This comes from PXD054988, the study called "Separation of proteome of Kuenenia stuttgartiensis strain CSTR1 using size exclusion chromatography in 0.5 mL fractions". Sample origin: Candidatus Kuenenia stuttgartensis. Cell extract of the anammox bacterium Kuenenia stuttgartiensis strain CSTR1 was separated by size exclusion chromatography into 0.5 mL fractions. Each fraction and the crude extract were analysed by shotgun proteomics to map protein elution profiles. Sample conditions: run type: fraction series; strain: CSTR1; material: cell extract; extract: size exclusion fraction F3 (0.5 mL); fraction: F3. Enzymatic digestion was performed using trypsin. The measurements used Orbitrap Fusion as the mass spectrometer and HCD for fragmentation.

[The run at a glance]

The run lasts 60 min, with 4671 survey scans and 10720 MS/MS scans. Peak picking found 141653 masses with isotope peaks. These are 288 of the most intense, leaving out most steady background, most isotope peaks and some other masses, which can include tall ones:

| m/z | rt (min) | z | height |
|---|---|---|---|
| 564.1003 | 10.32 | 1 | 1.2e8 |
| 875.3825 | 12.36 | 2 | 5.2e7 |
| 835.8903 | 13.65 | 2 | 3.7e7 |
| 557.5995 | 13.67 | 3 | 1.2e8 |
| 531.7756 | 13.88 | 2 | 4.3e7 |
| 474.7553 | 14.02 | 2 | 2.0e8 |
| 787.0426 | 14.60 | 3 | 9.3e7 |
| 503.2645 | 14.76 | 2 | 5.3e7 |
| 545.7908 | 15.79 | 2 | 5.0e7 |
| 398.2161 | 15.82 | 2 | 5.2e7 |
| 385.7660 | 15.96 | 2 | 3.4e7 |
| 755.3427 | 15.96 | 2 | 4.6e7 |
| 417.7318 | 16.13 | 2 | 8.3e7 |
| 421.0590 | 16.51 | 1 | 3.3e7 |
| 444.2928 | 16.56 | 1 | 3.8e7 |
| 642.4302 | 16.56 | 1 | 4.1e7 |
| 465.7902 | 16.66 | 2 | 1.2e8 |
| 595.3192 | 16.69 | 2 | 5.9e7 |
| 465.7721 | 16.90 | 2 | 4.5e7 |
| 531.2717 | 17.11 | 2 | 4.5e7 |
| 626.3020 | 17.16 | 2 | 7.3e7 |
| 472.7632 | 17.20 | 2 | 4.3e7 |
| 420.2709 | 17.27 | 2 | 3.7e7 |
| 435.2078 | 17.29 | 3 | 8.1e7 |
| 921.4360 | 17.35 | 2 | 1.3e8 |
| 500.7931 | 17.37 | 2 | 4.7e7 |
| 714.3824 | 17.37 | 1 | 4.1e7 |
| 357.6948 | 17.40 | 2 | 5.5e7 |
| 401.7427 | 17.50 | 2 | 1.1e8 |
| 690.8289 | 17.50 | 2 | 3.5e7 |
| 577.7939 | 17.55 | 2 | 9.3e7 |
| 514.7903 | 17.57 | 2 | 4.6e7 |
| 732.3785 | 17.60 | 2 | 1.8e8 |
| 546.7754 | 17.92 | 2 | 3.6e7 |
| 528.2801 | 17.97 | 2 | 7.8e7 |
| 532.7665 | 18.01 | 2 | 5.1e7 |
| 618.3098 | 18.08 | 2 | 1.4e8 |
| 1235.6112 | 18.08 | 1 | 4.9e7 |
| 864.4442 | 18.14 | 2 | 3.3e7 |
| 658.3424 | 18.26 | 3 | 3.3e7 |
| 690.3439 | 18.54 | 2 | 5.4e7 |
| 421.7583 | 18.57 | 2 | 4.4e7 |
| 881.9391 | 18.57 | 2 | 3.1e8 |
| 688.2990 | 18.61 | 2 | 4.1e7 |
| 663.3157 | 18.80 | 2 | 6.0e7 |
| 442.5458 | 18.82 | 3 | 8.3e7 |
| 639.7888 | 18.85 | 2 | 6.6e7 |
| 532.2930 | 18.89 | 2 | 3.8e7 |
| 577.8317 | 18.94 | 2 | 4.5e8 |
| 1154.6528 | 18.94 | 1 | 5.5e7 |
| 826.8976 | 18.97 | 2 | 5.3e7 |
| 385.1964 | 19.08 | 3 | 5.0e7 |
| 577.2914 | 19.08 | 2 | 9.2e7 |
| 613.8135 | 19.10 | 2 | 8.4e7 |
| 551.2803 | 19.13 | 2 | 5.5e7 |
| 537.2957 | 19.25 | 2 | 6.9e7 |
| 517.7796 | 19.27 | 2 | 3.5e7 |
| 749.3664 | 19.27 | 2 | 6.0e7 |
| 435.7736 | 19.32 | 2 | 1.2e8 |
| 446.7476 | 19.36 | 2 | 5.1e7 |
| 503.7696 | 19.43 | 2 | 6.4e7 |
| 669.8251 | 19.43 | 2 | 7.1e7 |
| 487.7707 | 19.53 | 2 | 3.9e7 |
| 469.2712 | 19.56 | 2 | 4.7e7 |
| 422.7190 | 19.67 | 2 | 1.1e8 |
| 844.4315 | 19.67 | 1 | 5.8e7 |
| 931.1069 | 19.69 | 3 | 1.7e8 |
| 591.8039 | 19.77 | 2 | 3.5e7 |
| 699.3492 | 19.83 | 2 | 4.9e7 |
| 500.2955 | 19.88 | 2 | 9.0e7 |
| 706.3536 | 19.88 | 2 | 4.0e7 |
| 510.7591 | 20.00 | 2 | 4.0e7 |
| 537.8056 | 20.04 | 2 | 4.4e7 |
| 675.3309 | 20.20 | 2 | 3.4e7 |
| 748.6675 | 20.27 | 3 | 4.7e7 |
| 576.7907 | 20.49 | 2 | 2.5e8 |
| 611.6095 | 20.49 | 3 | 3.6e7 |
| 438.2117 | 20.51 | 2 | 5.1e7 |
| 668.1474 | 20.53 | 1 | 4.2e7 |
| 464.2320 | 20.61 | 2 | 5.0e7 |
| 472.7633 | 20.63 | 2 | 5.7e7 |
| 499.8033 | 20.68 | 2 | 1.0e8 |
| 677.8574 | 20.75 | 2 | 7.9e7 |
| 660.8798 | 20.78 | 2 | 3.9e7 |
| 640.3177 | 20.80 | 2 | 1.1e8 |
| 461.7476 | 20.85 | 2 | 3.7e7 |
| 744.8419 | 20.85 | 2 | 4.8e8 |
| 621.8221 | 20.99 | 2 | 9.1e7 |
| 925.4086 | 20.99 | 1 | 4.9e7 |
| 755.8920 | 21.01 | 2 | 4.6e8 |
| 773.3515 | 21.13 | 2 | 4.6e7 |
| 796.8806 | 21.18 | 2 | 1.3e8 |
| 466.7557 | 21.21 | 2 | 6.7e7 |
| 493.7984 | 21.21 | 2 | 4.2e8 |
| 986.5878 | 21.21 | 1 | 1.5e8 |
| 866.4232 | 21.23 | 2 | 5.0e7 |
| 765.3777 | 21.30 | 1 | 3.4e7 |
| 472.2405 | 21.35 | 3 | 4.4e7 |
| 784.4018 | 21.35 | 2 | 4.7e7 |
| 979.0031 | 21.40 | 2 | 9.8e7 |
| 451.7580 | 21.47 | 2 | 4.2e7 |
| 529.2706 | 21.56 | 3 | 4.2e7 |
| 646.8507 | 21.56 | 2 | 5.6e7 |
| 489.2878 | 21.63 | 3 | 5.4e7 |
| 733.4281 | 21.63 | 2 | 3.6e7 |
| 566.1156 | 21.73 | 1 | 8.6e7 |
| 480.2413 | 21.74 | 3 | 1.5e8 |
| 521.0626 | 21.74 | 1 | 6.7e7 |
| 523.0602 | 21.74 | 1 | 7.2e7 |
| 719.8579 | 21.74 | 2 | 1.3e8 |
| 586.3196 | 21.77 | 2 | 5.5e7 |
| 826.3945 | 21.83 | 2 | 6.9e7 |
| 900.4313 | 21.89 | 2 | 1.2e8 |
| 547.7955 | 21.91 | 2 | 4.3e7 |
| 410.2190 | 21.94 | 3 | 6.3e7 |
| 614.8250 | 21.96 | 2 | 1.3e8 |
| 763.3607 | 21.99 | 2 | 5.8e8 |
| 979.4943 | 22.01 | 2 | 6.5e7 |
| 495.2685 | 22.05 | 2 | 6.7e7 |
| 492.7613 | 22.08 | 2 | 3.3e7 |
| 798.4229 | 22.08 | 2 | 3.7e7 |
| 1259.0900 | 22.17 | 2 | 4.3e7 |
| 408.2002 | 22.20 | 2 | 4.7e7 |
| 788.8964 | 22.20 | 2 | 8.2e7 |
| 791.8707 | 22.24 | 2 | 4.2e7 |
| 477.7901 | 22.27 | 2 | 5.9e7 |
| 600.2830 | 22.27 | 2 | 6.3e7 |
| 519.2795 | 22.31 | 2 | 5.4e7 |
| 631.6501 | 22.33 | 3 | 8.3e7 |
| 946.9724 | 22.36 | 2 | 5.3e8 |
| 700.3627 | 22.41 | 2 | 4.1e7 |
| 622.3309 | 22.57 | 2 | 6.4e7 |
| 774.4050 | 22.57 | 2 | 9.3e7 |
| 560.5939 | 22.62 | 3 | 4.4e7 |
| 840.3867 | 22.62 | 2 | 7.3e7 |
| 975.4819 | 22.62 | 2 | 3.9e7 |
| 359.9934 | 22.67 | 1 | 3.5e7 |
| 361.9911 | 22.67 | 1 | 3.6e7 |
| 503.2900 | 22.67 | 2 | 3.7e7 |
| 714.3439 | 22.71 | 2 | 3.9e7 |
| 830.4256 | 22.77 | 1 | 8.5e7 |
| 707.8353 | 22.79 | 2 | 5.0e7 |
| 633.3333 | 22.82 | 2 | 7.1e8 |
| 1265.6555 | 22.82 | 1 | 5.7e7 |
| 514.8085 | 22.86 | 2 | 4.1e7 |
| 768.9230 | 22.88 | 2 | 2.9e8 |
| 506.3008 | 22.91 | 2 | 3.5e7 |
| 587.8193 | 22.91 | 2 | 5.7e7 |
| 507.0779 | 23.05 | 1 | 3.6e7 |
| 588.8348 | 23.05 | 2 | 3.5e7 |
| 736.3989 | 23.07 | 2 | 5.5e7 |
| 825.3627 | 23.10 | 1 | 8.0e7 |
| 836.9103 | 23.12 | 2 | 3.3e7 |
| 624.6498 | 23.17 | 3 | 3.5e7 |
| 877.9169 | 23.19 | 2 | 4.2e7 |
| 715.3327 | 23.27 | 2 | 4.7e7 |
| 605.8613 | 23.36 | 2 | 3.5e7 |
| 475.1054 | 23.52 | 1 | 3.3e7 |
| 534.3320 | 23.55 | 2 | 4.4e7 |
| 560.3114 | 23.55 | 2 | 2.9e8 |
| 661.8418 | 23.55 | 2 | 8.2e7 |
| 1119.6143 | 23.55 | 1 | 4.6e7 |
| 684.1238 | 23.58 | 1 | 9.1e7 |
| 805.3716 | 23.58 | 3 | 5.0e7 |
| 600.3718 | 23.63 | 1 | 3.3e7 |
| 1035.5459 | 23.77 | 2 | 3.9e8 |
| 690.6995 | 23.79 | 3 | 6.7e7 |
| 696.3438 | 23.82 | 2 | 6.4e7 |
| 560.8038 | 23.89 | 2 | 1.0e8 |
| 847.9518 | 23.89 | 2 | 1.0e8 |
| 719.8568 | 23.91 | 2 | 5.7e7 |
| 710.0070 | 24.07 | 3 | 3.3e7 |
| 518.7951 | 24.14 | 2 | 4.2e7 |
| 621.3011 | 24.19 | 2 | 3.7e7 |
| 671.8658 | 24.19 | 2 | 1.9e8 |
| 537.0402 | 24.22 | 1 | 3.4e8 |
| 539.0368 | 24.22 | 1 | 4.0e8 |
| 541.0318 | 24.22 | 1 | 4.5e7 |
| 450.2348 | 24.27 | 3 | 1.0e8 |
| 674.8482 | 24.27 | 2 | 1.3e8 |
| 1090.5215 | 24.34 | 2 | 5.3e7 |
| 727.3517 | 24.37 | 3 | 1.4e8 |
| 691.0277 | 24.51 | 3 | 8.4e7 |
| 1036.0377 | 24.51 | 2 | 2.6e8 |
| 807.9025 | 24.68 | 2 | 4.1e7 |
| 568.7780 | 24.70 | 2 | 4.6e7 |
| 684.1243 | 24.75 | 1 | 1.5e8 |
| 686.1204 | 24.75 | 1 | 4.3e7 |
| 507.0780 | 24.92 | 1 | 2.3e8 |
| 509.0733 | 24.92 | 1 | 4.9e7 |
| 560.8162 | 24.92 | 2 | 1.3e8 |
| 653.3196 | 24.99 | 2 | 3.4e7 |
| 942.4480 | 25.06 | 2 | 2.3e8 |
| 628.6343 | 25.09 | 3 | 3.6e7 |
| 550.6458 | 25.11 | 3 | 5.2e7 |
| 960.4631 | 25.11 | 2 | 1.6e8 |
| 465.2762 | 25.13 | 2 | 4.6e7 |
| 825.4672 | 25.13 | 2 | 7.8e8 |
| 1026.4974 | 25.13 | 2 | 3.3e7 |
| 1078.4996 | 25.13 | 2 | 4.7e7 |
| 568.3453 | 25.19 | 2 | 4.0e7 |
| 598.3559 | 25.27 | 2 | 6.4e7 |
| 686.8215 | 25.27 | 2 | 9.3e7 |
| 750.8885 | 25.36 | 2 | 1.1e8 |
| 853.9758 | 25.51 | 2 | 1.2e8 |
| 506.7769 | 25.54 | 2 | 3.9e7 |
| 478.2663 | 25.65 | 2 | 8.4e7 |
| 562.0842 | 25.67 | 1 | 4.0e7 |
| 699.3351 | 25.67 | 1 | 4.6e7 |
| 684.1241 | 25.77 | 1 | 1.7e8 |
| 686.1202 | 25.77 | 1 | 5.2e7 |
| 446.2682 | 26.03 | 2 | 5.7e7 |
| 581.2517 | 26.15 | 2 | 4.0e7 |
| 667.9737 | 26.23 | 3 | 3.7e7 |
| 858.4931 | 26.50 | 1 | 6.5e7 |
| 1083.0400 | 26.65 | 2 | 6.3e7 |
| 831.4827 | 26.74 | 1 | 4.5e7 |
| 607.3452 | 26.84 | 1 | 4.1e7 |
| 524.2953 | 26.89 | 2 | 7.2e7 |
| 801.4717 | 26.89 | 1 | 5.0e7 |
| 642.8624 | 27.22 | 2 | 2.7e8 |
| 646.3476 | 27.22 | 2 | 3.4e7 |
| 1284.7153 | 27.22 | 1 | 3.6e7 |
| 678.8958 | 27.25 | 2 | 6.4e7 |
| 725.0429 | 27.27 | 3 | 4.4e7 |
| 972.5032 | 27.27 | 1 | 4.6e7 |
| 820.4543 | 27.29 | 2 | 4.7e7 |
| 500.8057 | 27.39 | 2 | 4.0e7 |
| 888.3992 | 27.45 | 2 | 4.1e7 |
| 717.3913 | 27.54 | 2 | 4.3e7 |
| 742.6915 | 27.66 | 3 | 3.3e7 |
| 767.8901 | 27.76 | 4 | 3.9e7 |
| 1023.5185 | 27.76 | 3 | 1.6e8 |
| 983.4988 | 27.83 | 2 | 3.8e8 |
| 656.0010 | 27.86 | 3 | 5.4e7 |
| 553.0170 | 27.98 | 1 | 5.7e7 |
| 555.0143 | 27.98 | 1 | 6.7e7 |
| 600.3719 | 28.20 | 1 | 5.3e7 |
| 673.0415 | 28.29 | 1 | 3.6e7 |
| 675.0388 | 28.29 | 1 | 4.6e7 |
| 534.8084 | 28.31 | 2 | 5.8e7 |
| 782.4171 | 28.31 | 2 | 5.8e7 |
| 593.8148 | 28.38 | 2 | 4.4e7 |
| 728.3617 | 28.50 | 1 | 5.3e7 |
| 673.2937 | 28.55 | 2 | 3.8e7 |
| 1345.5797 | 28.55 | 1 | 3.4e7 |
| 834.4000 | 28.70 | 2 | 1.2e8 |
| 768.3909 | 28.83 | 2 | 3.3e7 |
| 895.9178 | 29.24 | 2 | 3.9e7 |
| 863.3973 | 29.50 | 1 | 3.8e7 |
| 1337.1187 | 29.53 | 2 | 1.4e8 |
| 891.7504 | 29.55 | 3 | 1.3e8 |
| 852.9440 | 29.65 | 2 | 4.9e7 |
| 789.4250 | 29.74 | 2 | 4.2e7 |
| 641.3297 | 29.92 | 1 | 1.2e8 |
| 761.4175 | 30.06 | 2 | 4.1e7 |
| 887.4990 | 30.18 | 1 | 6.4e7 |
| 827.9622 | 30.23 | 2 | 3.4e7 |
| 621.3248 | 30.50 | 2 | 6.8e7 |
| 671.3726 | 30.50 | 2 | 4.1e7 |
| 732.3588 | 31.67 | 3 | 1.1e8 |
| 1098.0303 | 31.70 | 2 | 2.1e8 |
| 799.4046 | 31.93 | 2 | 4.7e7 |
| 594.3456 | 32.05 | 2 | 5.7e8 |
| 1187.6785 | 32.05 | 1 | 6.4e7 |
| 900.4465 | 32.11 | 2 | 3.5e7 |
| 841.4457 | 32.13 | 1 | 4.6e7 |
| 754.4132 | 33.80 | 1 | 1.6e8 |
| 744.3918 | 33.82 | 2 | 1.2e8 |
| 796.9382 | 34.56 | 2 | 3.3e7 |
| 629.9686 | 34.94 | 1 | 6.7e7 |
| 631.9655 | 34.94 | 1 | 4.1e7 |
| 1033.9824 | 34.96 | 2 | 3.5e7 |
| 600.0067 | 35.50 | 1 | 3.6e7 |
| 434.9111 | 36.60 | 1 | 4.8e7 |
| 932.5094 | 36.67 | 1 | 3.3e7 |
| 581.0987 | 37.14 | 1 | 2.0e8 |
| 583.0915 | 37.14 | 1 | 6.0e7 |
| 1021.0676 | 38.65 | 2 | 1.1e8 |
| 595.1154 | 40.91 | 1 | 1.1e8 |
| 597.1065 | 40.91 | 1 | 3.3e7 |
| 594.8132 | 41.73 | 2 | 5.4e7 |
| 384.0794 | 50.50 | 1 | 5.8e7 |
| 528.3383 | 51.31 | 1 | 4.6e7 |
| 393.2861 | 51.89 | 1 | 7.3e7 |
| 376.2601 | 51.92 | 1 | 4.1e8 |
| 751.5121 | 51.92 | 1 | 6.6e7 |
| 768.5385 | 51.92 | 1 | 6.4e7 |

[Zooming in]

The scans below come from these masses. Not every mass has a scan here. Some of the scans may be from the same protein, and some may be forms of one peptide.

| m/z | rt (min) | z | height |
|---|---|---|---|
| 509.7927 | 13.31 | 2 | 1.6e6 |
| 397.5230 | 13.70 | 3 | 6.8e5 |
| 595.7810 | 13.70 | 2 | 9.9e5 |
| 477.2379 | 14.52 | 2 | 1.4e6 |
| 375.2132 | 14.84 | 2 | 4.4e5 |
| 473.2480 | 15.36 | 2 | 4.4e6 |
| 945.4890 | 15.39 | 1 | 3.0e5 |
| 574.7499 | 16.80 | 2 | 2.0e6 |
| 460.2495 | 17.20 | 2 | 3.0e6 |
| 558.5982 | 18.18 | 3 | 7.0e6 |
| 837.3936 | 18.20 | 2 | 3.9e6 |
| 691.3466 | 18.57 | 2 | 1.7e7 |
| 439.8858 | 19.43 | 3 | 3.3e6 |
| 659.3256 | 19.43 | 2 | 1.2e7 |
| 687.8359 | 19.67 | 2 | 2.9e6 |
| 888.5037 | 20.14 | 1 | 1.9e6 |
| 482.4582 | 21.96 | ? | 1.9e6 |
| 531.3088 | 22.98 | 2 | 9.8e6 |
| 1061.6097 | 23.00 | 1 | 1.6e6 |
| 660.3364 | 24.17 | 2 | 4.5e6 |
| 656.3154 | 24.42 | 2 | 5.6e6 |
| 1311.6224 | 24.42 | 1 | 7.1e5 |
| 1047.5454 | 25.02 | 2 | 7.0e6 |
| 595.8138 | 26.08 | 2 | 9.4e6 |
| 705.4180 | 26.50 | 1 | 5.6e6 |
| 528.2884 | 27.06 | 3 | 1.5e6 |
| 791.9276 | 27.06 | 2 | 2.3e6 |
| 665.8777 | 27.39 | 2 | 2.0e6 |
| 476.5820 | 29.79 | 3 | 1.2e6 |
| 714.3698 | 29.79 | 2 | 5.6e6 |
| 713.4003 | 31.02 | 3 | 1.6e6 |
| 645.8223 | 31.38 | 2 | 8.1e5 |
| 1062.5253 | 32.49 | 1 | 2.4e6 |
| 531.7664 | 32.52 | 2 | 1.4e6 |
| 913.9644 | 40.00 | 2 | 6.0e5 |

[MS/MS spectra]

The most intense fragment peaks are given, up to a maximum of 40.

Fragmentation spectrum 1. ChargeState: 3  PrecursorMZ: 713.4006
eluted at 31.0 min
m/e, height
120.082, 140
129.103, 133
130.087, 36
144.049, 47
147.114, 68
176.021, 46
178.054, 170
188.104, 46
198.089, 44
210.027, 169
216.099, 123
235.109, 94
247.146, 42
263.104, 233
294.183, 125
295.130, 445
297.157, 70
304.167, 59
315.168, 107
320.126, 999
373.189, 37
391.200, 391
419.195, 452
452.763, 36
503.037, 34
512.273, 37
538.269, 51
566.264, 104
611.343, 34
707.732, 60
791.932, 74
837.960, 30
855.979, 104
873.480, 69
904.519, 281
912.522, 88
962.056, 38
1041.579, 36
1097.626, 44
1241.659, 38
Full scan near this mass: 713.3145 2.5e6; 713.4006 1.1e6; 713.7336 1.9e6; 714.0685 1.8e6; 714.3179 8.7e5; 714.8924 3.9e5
What each peak is: 147.114 y1 +K | 294.183 y2 +F | 904.519 y8 | 452.763 y8^2+ | 1041.579 y9 +H | 1241.659 y11 +EA | 791.932 y14^2+ +DLI | 855.979 y15^2+ +K | 912.522 y16^2+ +I | 962.056 y17^2+ +V | 216.099 b2 +NT | 315.168 b3 +V | 1097.626 b10 | 837.960 b15^2+ | 873.480 b16^2+ +A | 129.103 y1-H2O | 130.087 y1-NH3 | 198.089 b2-H2O | 297.157 b3-H2O | 188.104 a2 | 707.732 parent-NH3^3+ | 512.273 int. PETLA | 611.343 int. PETLAV | 120.082 Imm-F
Putative peptide: NTVIKDLIEAHPETLAVFK
Reliability: 0.99
From: Putative membrane protein (KsCSTR_41540, Q1PXM7, Kuenenia stuttgartiensis)

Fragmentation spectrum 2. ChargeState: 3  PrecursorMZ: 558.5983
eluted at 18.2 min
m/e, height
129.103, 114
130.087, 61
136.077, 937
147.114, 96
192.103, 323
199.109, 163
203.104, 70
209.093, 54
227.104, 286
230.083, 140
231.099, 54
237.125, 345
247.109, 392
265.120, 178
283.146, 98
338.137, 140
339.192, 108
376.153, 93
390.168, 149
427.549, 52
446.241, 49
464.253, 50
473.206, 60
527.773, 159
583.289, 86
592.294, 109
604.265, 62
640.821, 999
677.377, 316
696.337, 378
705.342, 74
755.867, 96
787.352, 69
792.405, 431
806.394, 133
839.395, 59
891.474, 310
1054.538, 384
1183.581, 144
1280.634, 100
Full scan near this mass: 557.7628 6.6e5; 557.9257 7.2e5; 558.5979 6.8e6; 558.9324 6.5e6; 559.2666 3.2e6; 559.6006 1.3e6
What each peak is: 147.114 y1 +K | 464.253 y4 +GPY | 677.377 y6 +GR | 339.192 y6^2+ | 792.405 y7 +D | 891.474 y8 +V | 446.241 y8^2+ | 1054.538 y9 +Y | 527.773 y9^2+ | 1183.581 y10 +E | 592.294 y10^2+ | 1280.634 y11 +P | 640.821 y11^2+ | 427.549 y11^3+ | 705.342 y12^2+ +E | 755.867 y13^2+ +T | 265.120 b2 +YT | 129.103 y1-H2O | 130.087 y1-NH3 | 583.289 y10-H2O^2+ | 696.337 y12-H2O^2+ | 247.109 b2-H2O | 376.153 b3-H2O | 473.206 b4-H2O | 237.125 a2 | 199.109 int. EP-CO | 203.104 int. TE-CO | 209.093 int. EP-H2O | 227.104 int. EP | 231.099 int. TE | 390.168 int. PEY | 604.265 int. PEYVD | 136.077 Imm-Y
Putative peptide: YTEPEYVDGRGPYK
Reliability: 0.99
From: Hydroxylamine oxidoreductase (hao, Q1PX48, Kuenenia stuttgartiensis)

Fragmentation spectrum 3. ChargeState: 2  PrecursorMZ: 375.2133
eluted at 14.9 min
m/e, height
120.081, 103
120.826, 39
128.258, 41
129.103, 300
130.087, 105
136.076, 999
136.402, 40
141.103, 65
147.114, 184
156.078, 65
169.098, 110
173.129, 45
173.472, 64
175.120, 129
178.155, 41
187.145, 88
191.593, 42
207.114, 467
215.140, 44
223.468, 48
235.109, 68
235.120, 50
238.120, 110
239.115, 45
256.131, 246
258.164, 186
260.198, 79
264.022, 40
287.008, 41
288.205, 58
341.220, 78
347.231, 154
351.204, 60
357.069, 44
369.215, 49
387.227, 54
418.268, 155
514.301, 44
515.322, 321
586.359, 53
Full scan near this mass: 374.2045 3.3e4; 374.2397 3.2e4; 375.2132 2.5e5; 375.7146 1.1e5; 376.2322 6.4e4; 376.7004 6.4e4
What each peak is: 147.114 y1 +K | 260.198 y2 +L | 347.231 y3 +S | 418.268 y4 +A | 515.322 y5 +P | 258.164 y5^2+ | 586.359 y6 +A | 235.109 b2 +YA | 129.103 y1-H2O | 130.087 y1-NH3 | 207.114 a2 | 141.103 int. AP-CO | 169.098 int. AP | 238.120 int. PAS-H2O | 256.131 int. PAS | 369.215 int. PASL | 136.076 Imm-Y
Putative peptide: YAPASLK
Reliability: 0.99
From: Hypoxanthine phosphoribosyltransferase (hpt, Q1Q411, Kuenenia stuttgartiensis)

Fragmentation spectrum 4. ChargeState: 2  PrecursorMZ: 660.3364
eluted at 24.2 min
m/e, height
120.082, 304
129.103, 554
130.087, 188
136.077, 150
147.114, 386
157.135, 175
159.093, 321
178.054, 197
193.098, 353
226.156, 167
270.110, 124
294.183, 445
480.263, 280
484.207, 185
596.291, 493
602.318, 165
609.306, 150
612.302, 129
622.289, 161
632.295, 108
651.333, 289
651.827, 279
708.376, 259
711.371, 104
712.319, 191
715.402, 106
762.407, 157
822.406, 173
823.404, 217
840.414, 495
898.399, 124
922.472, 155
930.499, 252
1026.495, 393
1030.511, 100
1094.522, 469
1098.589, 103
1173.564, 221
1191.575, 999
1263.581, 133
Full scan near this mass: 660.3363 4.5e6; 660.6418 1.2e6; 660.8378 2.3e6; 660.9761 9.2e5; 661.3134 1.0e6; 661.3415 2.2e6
What each peak is: 147.114 y1 +K | 294.183 y2 +F | 480.263 y3 +W | 609.306 y4 +E | 708.376 y5 +V | 823.404 y6 +D | 922.472 y7 +V | 1094.522 y9 +GD | 1191.575 y10 +P | 596.291 y10^2+ | 226.156 b2 +KP | 612.302 b6 | 711.371 b7 +V | 840.414 b8 +E | 1026.495 b9 +W | 1173.564 b10 +F | 129.103 y1-H2O | 130.087 y1-NH3 | 822.406 b8-H2O | 651.333 parent-H2O^2+ | 651.827 parent-NH3^2+ | 270.110 int. PGD | 484.207 int. PGDVD | 120.082 Imm-F | 159.093 Imm-W
Putative peptide: KPGDVDVEWFK
Reliability: 0.99
From: Hydroxylamine oxidoreductase (hao, Q1PX48, Kuenenia stuttgartiensis)

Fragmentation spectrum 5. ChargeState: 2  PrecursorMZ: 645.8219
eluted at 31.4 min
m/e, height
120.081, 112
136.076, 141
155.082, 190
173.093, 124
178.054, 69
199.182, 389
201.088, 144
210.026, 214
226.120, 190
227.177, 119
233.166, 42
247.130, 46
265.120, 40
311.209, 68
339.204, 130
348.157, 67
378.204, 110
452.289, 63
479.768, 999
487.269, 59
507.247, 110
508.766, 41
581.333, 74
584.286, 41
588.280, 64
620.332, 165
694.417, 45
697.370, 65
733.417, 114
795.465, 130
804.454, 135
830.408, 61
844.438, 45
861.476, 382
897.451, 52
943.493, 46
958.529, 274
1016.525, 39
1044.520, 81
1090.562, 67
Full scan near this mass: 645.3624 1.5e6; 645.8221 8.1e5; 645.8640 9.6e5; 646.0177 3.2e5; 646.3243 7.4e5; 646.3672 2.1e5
What each peak is: 247.130 y2 +LD | 588.280 y5 +HGF | 830.408 y7 +LE | 943.493 y8 +L | 1090.562 y9 +F | 201.088 b2 +AE | 348.157 b3 +F | 897.451 b8 | 1044.520 b9 +F | 173.093 a2 | 1016.525 a9 | 120.081 Imm-F
Putative peptide: AEFLLEHGFLD
Reliability: 0.95
From: Acetyl-coenzyme A carboxylase carboxyl transferase subunit beta (accD, Q1PZ78, Kuenenia stuttgartiensis)

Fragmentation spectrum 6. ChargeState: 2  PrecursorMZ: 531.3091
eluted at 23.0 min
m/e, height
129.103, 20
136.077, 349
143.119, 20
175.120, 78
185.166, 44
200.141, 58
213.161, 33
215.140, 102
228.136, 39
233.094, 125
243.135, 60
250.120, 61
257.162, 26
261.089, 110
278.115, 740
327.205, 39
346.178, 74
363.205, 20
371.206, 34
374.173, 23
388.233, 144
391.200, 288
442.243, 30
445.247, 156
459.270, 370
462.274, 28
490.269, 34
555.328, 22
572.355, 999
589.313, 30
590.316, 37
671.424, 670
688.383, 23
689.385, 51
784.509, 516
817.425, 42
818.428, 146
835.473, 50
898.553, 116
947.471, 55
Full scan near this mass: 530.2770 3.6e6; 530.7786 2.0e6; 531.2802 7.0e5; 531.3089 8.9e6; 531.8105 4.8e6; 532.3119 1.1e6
What each peak is: 175.120 y1 +R | 388.233 y4 +GGV | 459.270 y5 +A | 572.355 y6 +I | 671.424 y7 +V | 784.509 y8 +L | 898.553 y9 +N | 278.115 b2 +YN | 391.200 b3 +L | 490.269 b4 +V | 257.162 y2-NH3 | 371.206 y4-NH3 | 442.243 y5-NH3 | 555.328 y6-NH3 | 261.089 b2-NH3 | 374.173 b3-NH3 | 250.120 a2 | 363.205 a3 | 462.274 a4 | 185.166 int. LV-CO | 200.141 int. NL-CO | 213.161 int. LV | 228.136 int. NL | 327.205 int. NLV | 136.077 Imm-Y
Putative peptide: YNLVIAGGVR
Reliability: 0.99
From: Putative membrane protein (KsCSTR_41540, Q1PXM7, Kuenenia stuttgartiensis)

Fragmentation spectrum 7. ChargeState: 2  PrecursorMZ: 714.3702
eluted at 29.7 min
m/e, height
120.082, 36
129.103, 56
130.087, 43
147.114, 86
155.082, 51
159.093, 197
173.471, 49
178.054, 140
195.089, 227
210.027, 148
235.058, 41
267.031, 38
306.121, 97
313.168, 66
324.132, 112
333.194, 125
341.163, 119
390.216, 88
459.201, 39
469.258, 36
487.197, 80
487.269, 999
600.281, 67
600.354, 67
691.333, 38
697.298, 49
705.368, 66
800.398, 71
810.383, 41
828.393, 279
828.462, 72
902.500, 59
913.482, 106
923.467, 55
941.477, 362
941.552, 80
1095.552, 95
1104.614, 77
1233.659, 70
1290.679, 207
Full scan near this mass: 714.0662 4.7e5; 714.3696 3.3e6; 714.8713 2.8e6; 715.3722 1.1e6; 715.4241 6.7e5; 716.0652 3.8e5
What each peak is: 147.114 y1 +K | 333.194 y2 +W | 390.216 y3 +G | 487.269 y4 +P | 600.354 y5 +L | 828.462 y7 +DL | 941.552 y8 +L | 1104.614 y9 +Y | 1233.659 y10 +E | 1290.679 y11 +G | 195.089 b2 +HG | 324.132 b3 +E | 487.197 b4 +Y | 600.281 b5 +L | 828.393 b7 +DL | 941.477 b8 +L | 1095.552 b10 +PG | 129.103 y1-H2O | 130.087 y1-NH3 | 469.258 y4-H2O | 306.121 b3-H2O | 697.298 b6-H2O | 810.383 b7-H2O | 923.467 b8-H2O | 459.201 a4 | 800.398 a7 | 913.482 a8 | 705.368 parent-H2O^2+ | 155.082 int. PG | 341.163 int. PGW | 159.093 Imm-W
Putative peptide: HGEYLDLLPGWK
Reliability: 0.99
From: Hydroxylamine oxidoreductase (hao, Q1PX48, Kuenenia stuttgartiensis)

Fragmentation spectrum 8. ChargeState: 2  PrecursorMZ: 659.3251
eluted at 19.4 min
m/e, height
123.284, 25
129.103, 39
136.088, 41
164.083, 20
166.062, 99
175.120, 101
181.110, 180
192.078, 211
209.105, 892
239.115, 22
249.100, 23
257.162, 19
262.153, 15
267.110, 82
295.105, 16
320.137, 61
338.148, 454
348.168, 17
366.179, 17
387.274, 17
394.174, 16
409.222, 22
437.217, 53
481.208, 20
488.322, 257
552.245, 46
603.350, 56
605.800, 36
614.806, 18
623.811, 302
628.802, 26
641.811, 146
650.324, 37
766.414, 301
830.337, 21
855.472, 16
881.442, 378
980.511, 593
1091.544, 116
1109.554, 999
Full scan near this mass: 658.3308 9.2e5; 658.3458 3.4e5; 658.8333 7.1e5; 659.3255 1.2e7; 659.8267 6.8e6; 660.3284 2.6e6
What each peak is: 175.120 y1 +R | 387.274 y3 +LV | 488.322 y4 +T | 603.350 y5 +D | 766.414 y6 +Y | 881.442 y7 +D | 980.511 y8 +V | 1109.554 y9 +E | 623.811 y10^2+ +H | 209.105 b2 +AH | 338.148 b3 +E | 437.217 b4 +V | 552.245 b5 +D | 830.337 b7 +YD | 257.162 y2-NH3 | 1091.544 y9-H2O | 614.806 y10-H2O^2+ | 320.137 b3-H2O | 181.110 a2 | 409.222 a4 | 650.324 parent-H2O^2+ | 239.115 int. HE-CO | 249.100 int. HE-H2O | 267.110 int. HE | 348.168 int. HEV-H2O | 366.179 int. HEV | 481.208 int. HEVD
Putative peptide: AHEVDYDTLVR
Reliability: 0.99
From: Putative membrane protein (KsCSTR_41540, Q1PXM7, Kuenenia stuttgartiensis)

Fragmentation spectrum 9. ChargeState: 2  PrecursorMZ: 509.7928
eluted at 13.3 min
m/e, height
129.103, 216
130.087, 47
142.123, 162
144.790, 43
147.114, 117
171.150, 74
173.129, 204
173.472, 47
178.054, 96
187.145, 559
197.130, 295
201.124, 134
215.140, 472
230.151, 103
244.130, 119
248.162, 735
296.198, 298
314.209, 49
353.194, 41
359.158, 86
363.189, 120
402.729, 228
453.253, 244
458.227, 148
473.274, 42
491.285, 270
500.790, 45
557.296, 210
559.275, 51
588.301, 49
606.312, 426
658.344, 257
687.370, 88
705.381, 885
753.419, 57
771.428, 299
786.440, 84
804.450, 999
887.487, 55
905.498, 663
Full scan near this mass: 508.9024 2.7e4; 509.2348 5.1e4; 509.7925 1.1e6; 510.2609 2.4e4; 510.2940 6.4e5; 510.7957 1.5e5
What each peak is: 147.114 y1 +K | 248.162 y2 +T | 363.189 y3 +D | 491.285 y4 +K | 606.312 y5 +D | 705.381 y6 +V | 353.194 y6^2+ | 804.450 y7 +V | 402.729 y7^2+ | 905.498 y8 +T | 453.253 y8^2+ | 215.140 b2 +IT | 314.209 b3 +V | 771.428 b7 | 129.103 y1-H2O | 130.087 y1-NH3 | 230.151 y2-H2O | 473.274 y4-H2O | 588.301 y5-H2O | 687.370 y6-H2O | 786.440 y7-H2O | 887.487 y8-H2O | 197.130 b2-H2O | 296.198 b3-H2O | 753.419 b7-H2O | 187.145 a2 | 500.790 parent-H2O^2+ | 173.129 int. TV-CO | 201.124 int. TV | 244.130 int. DK | 359.158 int. DKD | 458.227 int. VDKD
Putative peptide: ITVVDKDTK
Reliability: 0.99
From: Putative membrane protein (KsCSTR_41540, Q1PXM7, Kuenenia stuttgartiensis)

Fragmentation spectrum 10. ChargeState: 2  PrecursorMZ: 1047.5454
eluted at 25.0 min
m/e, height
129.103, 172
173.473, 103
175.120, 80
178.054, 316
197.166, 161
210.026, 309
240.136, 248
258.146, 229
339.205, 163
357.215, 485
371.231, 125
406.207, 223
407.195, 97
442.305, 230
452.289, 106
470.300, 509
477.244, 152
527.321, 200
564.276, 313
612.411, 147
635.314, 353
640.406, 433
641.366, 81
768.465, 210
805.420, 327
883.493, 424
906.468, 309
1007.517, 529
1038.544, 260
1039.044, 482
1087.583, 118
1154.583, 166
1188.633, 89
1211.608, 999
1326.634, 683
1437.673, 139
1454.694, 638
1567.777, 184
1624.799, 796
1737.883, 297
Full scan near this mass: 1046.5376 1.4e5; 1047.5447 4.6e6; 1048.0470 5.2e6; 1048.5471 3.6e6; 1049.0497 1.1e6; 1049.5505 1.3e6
What each peak is: no assignments
Putative peptide: no reliable match

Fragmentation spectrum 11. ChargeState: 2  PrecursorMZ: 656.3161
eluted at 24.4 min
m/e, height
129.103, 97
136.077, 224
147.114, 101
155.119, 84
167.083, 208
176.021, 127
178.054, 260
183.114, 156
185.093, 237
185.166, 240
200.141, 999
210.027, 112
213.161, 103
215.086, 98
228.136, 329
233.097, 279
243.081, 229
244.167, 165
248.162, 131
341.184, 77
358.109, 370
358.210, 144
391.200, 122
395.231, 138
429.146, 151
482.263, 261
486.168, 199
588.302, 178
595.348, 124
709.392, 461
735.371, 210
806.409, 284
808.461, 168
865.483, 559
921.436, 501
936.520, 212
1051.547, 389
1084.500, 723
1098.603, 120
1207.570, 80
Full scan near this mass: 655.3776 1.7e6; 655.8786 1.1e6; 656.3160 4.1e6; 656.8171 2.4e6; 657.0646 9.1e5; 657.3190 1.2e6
What each peak is: 147.114 y1 +K | 248.162 y2 +T | 395.231 y3 +F | 482.263 y4 +S | 595.348 y5 +L | 709.392 y6 +N | 808.461 y7 +V | 865.483 y8 +G | 936.520 y9 +A | 1051.547 y10 +D | 129.103 y1-H2O | 243.081 b2-H2O | 358.109 b3-H2O | 429.146 b4-H2O | 486.168 b5-H2O | 233.097 a2 | 228.136 int. AGV
Putative peptide: EMDAGVNLSFTK
Reliability: 0.99
From: Hydroxylamine oxidoreductase (hao, Q1PX48, Kuenenia stuttgartiensis)

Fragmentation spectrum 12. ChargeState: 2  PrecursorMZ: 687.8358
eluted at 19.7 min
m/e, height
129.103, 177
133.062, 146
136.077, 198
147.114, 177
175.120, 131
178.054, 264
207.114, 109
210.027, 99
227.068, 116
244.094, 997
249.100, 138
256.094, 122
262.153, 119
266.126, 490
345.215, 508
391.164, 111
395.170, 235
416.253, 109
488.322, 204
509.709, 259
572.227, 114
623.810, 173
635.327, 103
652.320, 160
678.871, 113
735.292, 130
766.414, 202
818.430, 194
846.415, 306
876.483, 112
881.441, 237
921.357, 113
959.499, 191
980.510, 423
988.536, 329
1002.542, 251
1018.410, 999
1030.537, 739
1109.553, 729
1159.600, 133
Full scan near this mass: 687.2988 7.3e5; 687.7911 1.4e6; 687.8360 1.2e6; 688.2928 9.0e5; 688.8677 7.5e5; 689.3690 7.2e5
What each peak is: 175.120 y1 +R | 488.322 y4 +TLV | 766.414 y6 +YD | 881.441 y7 +D | 980.510 y8 +V | 1109.553 y9 +E | 652.320 y10^2+ +H[Carbamidomethyl] | 266.126 b2 +AH[Carbamidomethyl] | 395.170 b3 +E | 136.077 Imm-Y
Putative peptide: AH[Carbamidomethyl]EVDYDTLVR
Reliability: 0.50
Lower-ranked matches: [Carbamidomethyl]-AHEVDYDTLVR [0.25]
From: Putative membrane protein (KsCSTR_41540, Q1PXM7, Kuenenia stuttgartiensis), if the peptide is right

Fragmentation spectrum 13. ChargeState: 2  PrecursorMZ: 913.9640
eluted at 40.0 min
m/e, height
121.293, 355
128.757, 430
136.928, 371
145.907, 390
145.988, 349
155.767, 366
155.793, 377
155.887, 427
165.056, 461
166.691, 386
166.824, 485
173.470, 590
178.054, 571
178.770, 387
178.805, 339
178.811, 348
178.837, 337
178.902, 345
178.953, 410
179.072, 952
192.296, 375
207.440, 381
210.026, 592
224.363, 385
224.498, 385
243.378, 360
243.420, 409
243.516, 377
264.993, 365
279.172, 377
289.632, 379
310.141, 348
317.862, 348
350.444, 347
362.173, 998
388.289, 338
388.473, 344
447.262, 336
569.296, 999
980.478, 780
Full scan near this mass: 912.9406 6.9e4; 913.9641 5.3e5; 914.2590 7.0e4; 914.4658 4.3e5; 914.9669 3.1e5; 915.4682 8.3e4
What each peak is: 279.172 y2 +IF | 362.173 b3 +VFD | 980.478 b8
Putative peptide: VFDIVDQYPETLQIF
Reliability: 0.50
From: Putative membrane protein (KsCSTR_41540, Q1PXM7, Kuenenia stuttgartiensis), if the peptide is right

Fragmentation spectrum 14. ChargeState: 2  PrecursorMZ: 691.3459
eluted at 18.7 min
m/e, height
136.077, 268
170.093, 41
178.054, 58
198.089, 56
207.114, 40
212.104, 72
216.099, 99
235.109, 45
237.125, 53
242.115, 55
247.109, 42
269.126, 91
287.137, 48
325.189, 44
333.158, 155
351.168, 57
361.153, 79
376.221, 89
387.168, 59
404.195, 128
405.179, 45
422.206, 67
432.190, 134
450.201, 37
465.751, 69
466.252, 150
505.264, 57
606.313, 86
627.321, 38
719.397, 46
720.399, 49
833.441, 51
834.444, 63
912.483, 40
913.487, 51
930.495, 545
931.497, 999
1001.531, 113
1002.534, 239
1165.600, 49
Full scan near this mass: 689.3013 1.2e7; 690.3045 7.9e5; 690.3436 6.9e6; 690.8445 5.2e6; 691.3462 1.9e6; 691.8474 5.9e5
What each peak is: no assignments
Putative peptide: none found
A peptide near this m/z would explain some peaks: GGTYAPNLTEAGTK (2+), giving 216.099 b3 | 376.221 y4 | 450.201 b5 | 505.264 y5 | 606.313 y6 | 719.397 y7 | 833.441 y8 | 930.495 y9 | 1001.531 y10

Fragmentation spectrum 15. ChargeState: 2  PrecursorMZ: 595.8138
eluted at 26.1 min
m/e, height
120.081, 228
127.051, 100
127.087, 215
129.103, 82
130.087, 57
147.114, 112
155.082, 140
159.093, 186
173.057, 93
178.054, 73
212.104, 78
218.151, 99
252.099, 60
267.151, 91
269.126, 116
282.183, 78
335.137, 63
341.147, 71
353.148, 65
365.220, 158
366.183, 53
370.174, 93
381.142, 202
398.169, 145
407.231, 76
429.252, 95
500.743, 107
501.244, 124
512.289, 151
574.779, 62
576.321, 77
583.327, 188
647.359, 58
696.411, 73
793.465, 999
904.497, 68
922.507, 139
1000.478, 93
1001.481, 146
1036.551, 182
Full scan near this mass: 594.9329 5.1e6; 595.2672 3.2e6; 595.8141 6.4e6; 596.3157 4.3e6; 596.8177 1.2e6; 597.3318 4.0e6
What each peak is: 147.114 y1 +K | 218.151 y2 +A | 365.220 y3 +F | 512.289 y4 +F | 583.327 y5 +A | 696.411 y6 +I | 793.465 y7 +P | 922.507 y8 +E | 1036.551 y9 +N | 155.082 b2 +GP | 269.126 b3 +N | 398.169 b4 +E | 129.103 y1-H2O | 130.087 y1-NH3 | 904.497 y8-H2O | 252.099 b3-NH3 | 381.142 b4-NH3 | 127.087 a2 | 370.174 a4 | 212.104 int. PN | 282.183 int. PIA | 341.147 int. PNE | 366.183 int. AFF | 429.252 int. PIAF | 576.321 int. PIAFF | 647.359 int. PIAFFA | 120.081 Imm-F
Putative peptide: GPNEPIAFFAK
Reliability: 0.99
From: Putative membrane protein (KsCSTR_41540, Q1PXM7, Kuenenia stuttgartiensis)

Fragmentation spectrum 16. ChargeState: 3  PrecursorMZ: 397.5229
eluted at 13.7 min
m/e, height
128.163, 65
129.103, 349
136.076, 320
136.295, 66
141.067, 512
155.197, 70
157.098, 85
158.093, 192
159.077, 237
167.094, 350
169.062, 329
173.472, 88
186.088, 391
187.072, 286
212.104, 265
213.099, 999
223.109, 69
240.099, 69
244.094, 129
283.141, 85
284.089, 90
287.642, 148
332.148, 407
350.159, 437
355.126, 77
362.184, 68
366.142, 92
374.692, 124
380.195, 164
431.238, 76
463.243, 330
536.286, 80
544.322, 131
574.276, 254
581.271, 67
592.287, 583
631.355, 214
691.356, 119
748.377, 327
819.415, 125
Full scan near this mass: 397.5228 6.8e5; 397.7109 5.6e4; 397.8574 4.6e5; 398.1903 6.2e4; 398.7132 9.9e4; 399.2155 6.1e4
What each peak is: 213.099 y1 +H[Carbamidomethyl] | 350.159 y2 +H | 463.243 y3 +I | 592.287 y4 +E | 691.356 y5 +V | 748.377 y6 +G | 374.692 y6^2+ | 819.415 y7 +A | 186.088 b2 +AN | 332.148 y2-H2O | 574.276 y4-H2O | 287.642 y4-H2O^2+ | 169.062 b2-NH3 | 240.099 b3-NH3 | 355.126 b4-NH3 | 581.271 b7-H2O | 158.093 a2 | 129.103 int. GV-CO | 157.098 int. GV | 159.077 int. AD-CO | 187.072 int. AD | 244.094 int. DAG | 362.184 int. EIH-H2O | 380.195 int. EIH
Putative peptide: ANADAGVEIHH[Carbamidomethyl]
Reliability: 0.70
From: Hydroxylamine oxidoreductase (hao, Q1PX48, Kuenenia stuttgartiensis), if the peptide is right

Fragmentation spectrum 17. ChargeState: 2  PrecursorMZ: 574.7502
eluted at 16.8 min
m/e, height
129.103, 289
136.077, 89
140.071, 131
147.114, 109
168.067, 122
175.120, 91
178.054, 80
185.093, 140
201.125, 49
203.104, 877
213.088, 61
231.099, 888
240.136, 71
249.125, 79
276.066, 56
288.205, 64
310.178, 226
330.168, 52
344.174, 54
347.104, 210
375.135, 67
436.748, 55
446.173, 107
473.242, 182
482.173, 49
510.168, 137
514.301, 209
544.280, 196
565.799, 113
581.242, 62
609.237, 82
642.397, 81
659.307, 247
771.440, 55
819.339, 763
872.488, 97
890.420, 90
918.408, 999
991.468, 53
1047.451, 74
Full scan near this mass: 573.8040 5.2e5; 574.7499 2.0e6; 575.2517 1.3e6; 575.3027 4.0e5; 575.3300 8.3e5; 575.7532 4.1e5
What each peak is: no assignments
Putative peptide: unassigned

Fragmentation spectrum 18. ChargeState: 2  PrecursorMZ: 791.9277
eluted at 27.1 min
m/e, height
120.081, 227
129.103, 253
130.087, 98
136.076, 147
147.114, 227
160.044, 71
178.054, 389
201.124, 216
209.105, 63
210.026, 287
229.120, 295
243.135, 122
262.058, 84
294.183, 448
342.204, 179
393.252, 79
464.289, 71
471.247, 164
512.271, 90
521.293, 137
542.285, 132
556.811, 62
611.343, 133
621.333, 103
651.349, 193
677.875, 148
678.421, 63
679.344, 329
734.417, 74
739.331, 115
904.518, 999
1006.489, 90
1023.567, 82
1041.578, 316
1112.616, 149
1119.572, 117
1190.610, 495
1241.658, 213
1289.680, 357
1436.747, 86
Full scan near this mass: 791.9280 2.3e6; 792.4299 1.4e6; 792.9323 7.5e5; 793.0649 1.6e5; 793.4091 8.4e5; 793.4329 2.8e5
Against scan 1, the neutral mass is about 555.34 Da lighter. Recurring here: that scan's y1, y2, y8, y9 and y11. Shifted by that mass: that scan's b10 to 542.285 (b5 here).
What each peak is: 147.114 y1 +K | 294.183 y2 +F | 393.252 y3 +V | 464.289 y4 +A | 678.421 y6 +TL | 904.518 y8 +PE | 1041.578 y9 +H | 521.293 y9^2+ | 1112.616 y10 +A | 556.811 y10^2+ | 1241.658 y11 +E | 621.333 y11^2+ | 677.875 y12^2+ +I | 734.417 y13^2+ +L | 229.120 b2 +DL | 342.204 b3 +I | 471.247 b4 +E | 542.285 b5 +A | 679.344 b6 +H | 1006.489 b9 +PET | 1119.572 b10 +L | 1190.610 b11 +A | 1289.680 b12 +V | 1436.747 b13 +F | 129.103 y1-H2O | 130.087 y1-NH3 | 1023.567 y9-H2O | 201.124 a2 | 651.349 a6 | 209.105 int. AH | 243.135 int. IE | 512.271 int. PETLA | 611.343 int. PETLAV | 120.081 Imm-F
Putative peptide: DLIEAHPETLAVFK
Reliability: 0.99
From: Putative membrane protein (KsCSTR_41540, Q1PXM7, Kuenenia stuttgartiensis)

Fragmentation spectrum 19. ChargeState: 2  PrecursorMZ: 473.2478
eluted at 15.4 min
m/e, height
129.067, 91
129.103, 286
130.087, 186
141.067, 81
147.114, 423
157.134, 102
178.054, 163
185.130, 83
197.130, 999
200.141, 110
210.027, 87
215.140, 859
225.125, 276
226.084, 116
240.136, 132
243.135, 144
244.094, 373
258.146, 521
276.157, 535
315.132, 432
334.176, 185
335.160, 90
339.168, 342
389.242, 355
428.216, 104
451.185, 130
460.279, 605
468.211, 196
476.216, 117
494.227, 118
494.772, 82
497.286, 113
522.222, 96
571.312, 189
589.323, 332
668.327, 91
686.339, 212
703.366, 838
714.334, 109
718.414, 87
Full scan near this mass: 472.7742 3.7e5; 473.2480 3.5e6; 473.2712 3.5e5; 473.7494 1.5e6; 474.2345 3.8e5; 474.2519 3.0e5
What each peak is: 147.114 y1 +K | 276.157 y2 +E | 389.242 y3 +I | 460.279 y4 +A | 589.323 y5 +E | 703.366 y6 +N | 243.135 b2 +EL | 129.103 y1-H2O | 130.087 y1-NH3 | 258.146 y2-H2O | 571.312 y5-H2O | 686.339 y6-NH3 | 225.125 b2-H2O | 339.168 b3-H2O | 468.211 b4-H2O | 215.140 a2 | 157.134 int. AI-CO | 185.130 int. AI | 226.084 int. NE-H2O | 244.094 int. NE | 315.132 int. NEA | 428.216 int. LNEA
Putative peptide: ELNEAIEK
Reliability: 0.99
From: Putative membrane protein (KsCSTR_41540, Q1PXM7, Kuenenia stuttgartiensis)

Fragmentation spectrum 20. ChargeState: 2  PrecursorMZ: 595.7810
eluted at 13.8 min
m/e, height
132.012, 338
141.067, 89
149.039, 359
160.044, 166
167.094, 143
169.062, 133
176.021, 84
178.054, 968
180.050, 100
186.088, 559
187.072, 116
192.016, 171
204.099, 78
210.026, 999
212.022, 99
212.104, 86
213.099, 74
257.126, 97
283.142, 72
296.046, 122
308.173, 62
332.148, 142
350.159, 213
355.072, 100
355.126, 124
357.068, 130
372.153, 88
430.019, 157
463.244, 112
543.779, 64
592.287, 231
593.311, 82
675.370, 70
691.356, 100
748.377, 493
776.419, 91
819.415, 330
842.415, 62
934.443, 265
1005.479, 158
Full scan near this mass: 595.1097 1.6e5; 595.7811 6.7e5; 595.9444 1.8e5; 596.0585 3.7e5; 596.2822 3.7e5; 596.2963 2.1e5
What each peak is: 213.099 y1 +H[Carbamidomethyl] | 350.159 y2 +H | 463.244 y3 +I | 592.287 y4 +E | 691.356 y5 +V | 748.377 y6 +G | 819.415 y7 +A | 934.443 y8 +D | 1005.479 y9 +A | 186.088 b2 +AN | 257.126 b3 +A | 372.153 b4 +D | 332.148 y2-H2O | 169.062 b2-NH3 | 355.126 b4-NH3
Putative peptide: ANADAGVEIHH[Carbamidomethyl]
Reliability: 0.70
From: Hydroxylamine oxidoreductase (hao, Q1PX48, Kuenenia stuttgartiensis), if the peptide is right

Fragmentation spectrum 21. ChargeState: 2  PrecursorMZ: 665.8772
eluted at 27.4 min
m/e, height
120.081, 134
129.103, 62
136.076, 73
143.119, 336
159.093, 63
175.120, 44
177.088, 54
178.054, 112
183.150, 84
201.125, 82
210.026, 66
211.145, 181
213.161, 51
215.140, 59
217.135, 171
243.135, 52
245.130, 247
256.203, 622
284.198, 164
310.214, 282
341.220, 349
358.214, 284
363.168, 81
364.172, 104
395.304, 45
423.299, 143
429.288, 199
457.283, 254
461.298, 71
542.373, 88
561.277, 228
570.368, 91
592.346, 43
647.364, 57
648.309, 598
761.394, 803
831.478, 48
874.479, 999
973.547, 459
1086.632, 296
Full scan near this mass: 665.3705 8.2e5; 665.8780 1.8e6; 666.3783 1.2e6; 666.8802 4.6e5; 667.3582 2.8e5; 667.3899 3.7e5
What each peak is: 175.120 y1 +R | 561.277 y7 | 648.309 y8 +S | 761.394 y9 +I | 874.479 y10 +I | 973.547 y11 +V | 1086.632 y12 +L | 592.346 y13^2+ +P | 245.130 b2 +FP | 358.214 b3 +L | 457.283 b4 +V | 570.368 b5 +I | 217.135 a2 | 429.288 a4 | 542.373 a5 | 183.150 int. PL-CO | 201.125 int. IS | 211.145 int. PL | 213.161 int. LV | 310.214 int. PLV | 423.299 int. PLVI | 120.081 Imm-F
Putative peptide: FPLVIISGSGGGAR
Reliability: 0.99
From: Acetyl-coenzyme A carboxylase carboxyl transferase subunit beta (accD, Q1PZ78, Kuenenia stuttgartiensis)

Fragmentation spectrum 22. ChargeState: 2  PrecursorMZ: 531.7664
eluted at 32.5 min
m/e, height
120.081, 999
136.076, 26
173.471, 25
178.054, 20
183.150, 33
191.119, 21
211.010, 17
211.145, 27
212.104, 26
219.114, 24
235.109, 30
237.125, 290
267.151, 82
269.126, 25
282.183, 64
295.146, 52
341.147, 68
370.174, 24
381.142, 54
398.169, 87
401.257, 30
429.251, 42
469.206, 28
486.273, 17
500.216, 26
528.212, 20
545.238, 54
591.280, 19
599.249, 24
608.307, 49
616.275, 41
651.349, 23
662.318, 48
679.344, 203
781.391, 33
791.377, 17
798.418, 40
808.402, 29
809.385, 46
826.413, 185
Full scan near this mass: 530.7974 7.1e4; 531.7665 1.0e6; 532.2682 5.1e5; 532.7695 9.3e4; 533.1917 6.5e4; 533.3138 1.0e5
Compared with scan 15, this peptide measures about 128.09 Da lighter. The peaks in common include that scan's b3 and b4. Moved by the same mass: scan 15's y3 to 237.125 (y2 here).
What each peak is: 237.125 y2 +FA | 269.126 b3 +GPN | 398.169 b4 +E | 608.307 b6 +PI | 679.344 b7 +A | 826.413 b8 +F | 219.114 y2-H2O | 381.142 b4-NH3 | 591.280 b6-NH3 | 662.318 b7-NH3 | 808.402 b8-H2O | 809.385 b8-NH3 | 370.174 a4 | 651.349 a7 | 798.418 a8 | 183.150 int. PI-CO | 211.145 int. PI | 212.104 int. PN | 267.151 int. FF-CO | 282.183 int. PIA | 295.146 int. FF | 341.147 int. PNE | 429.251 int. PIAF | 120.081 Imm-F
Putative peptide: GPNEPIAFFA
Reliability: 0.99
From: Putative membrane protein (KsCSTR_41540, Q1PXM7, Kuenenia stuttgartiensis)

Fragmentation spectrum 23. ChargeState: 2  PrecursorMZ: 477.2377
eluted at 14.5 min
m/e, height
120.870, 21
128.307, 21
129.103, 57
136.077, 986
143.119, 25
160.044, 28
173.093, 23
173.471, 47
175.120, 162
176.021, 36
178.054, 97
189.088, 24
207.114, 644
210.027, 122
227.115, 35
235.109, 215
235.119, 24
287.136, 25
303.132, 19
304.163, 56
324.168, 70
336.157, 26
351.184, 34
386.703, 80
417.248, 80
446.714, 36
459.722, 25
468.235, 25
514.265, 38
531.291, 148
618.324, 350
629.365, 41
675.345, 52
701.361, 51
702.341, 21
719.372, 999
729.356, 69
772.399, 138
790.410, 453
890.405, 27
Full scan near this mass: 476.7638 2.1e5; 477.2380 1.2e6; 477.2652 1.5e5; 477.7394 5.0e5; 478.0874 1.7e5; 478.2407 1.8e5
What each peak is: 175.120 y1 +R | 304.163 y2 +E | 417.248 y3 +L | 531.291 y4 +N | 618.324 y5 +S | 719.372 y6 +T | 790.410 y7 +A | 235.109 b2 +YA | 336.157 b3 +T | 287.136 y2-NH3 | 514.265 y4-NH3 | 701.361 y6-H2O | 702.341 y6-NH3 | 351.184 y6-H2O^2+ | 772.399 y7-H2O | 386.703 y7-H2O^2+ | 207.114 a2 | 468.235 parent-H2O^2+ | 173.093 int. AT | 189.088 int. TS | 303.132 int. TSN | 136.077 Imm-Y
Putative peptide: YATSNLER
Reliability: 0.99
From: Hydroxylamine oxidoreductase (hao, Q1PX48, Kuenenia stuttgartiensis)

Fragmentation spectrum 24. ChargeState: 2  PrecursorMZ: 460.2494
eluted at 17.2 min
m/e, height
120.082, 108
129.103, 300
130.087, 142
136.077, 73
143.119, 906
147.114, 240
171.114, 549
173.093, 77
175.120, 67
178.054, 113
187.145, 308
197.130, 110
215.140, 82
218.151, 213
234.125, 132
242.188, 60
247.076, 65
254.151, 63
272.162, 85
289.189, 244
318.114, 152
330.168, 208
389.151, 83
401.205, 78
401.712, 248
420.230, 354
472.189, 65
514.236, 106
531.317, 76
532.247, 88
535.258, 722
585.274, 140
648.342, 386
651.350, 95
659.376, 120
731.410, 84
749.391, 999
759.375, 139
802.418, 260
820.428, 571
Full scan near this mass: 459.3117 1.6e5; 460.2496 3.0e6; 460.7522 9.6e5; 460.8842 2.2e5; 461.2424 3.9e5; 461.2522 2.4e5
What each peak is: 147.114 y1 +K | 218.151 y2 +A | 289.189 y3 +A | 420.230 y4 +M | 535.258 y5 +D | 648.342 y6 +I | 749.391 y7 +T | 820.428 y8 +A | 171.114 b2 +VA | 272.162 b3 +T | 129.103 y1-H2O | 130.087 y1-NH3 | 802.418 y8-H2O | 401.712 y8-H2O^2+ | 254.151 b3-H2O | 143.119 a2 | 173.093 int. AT | 187.145 int. TI-CO | 197.130 int. TI-H2O | 215.140 int. TI | 247.076 int. DM | 318.114 int. DMA | 330.168 int. TID | 389.151 int. DMAA | 401.205 int. ATID
Putative peptide: VATIDMAAK
Reliability: 0.99
From: Putative membrane protein (KsCSTR_41540, Q1PXM7, Kuenenia stuttgartiensis)

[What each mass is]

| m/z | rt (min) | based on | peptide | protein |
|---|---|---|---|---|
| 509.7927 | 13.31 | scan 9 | ITVVDKDTK | Putative membrane protein (Q1PXM7) |
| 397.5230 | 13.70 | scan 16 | ANADAGVEIHH[Carbamidomethyl] (uncertain) | hao, if the peptide is right |
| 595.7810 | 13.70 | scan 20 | ANADAGVEIHH[Carbamidomethyl] (uncertain) | hao, if the peptide is right |
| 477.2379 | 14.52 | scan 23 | YATSNLER | hao |
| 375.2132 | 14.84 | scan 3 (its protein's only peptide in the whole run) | YAPASLK | hpt (rests on one peptide) |
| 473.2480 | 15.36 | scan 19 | ELNEAIEK | Putative membrane protein (Q1PXM7) |
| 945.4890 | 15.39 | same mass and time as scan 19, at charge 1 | ELNEAIEK | Putative membrane protein (Q1PXM7) |
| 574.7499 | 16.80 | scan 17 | no label | - |
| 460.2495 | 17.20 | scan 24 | VATIDMAAK | Putative membrane protein (Q1PXM7) |
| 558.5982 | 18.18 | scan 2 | YTEPEYVDGRGPYK | hao |
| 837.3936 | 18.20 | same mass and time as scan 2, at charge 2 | YTEPEYVDGRGPYK | hao |
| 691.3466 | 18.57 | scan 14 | no label | - |
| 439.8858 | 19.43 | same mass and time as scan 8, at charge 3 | AHEVDYDTLVR | Putative membrane protein (Q1PXM7) |
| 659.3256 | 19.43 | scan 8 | AHEVDYDTLVR | Putative membrane protein (Q1PXM7) |
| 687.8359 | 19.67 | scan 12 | AH[Carbamidomethyl]EVDYDTLVR (only a guess) | Putative membrane protein (Q1PXM7), if the peptide is right |
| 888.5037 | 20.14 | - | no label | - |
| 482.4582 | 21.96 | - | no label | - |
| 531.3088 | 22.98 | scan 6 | YNLVIAGGVR | Putative membrane protein (Q1PXM7) |
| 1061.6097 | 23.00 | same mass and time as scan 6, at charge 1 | YNLVIAGGVR | Putative membrane protein (Q1PXM7) |
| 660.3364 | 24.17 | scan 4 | KPGDVDVEWFK | hao |
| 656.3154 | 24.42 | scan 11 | EMDAGVNLSFTK | hao |
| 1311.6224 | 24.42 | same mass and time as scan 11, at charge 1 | EMDAGVNLSFTK | hao |
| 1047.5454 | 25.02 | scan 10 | no label | - |
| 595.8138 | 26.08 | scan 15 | GPNEPIAFFAK | Putative membrane protein (Q1PXM7) |
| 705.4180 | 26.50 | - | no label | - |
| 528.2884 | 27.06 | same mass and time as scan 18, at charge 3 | DLIEAHPETLAVFK | Putative membrane protein (Q1PXM7) |
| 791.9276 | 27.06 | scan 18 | DLIEAHPETLAVFK | Putative membrane protein (Q1PXM7) |
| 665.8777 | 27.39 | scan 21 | FPLVIISGSGGGAR | accD |
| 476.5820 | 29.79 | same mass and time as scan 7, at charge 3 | HGEYLDLLPGWK | hao |
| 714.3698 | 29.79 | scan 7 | HGEYLDLLPGWK | hao |
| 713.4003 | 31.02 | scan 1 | NTVIKDLIEAHPETLAVFK | Putative membrane protein (Q1PXM7) |
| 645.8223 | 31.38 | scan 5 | AEFLLEHGFLD | accD |
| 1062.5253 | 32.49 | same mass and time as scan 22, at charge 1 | GPNEPIAFFA | Putative membrane protein (Q1PXM7) |
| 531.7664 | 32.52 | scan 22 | GPNEPIAFFA | Putative membrane protein (Q1PXM7) |
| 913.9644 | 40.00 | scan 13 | VFDIVDQYPETLQIF (uncertain) | Putative membrane protein (Q1PXM7), if the peptide is right |

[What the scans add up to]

- Scans 1, 6, 8, 9, 15, 18, 19, 22 and 24: 9 peptides of Putative membrane protein (KsCSTR_41540, Q1PXM7, Kuenenia stuttgartiensis). These scans cover residues 6-24, 26-65, 508-516 and 551-559 of its 580 residues. Scans 12 and 13 may belong here too.
- Scans 2, 4, 7, 11 and 23: 5 peptides of Hydroxylamine oxidoreductase (hao, Q1PX48, Kuenenia stuttgartiensis). These scans cover residues 70-83, 361-372, 417-424, 495-506 and 508-518 of its 536 residues. Scans 16 and 20 may belong here too.
- Scans 5 and 21: 2 peptides of Acetyl-coenzyme A carboxylase carboxyl transferase subunit beta (accD, Q1PZ78, Kuenenia stuttgartiensis). These scans cover residues 145-158 and 240-250 of its 272 residues.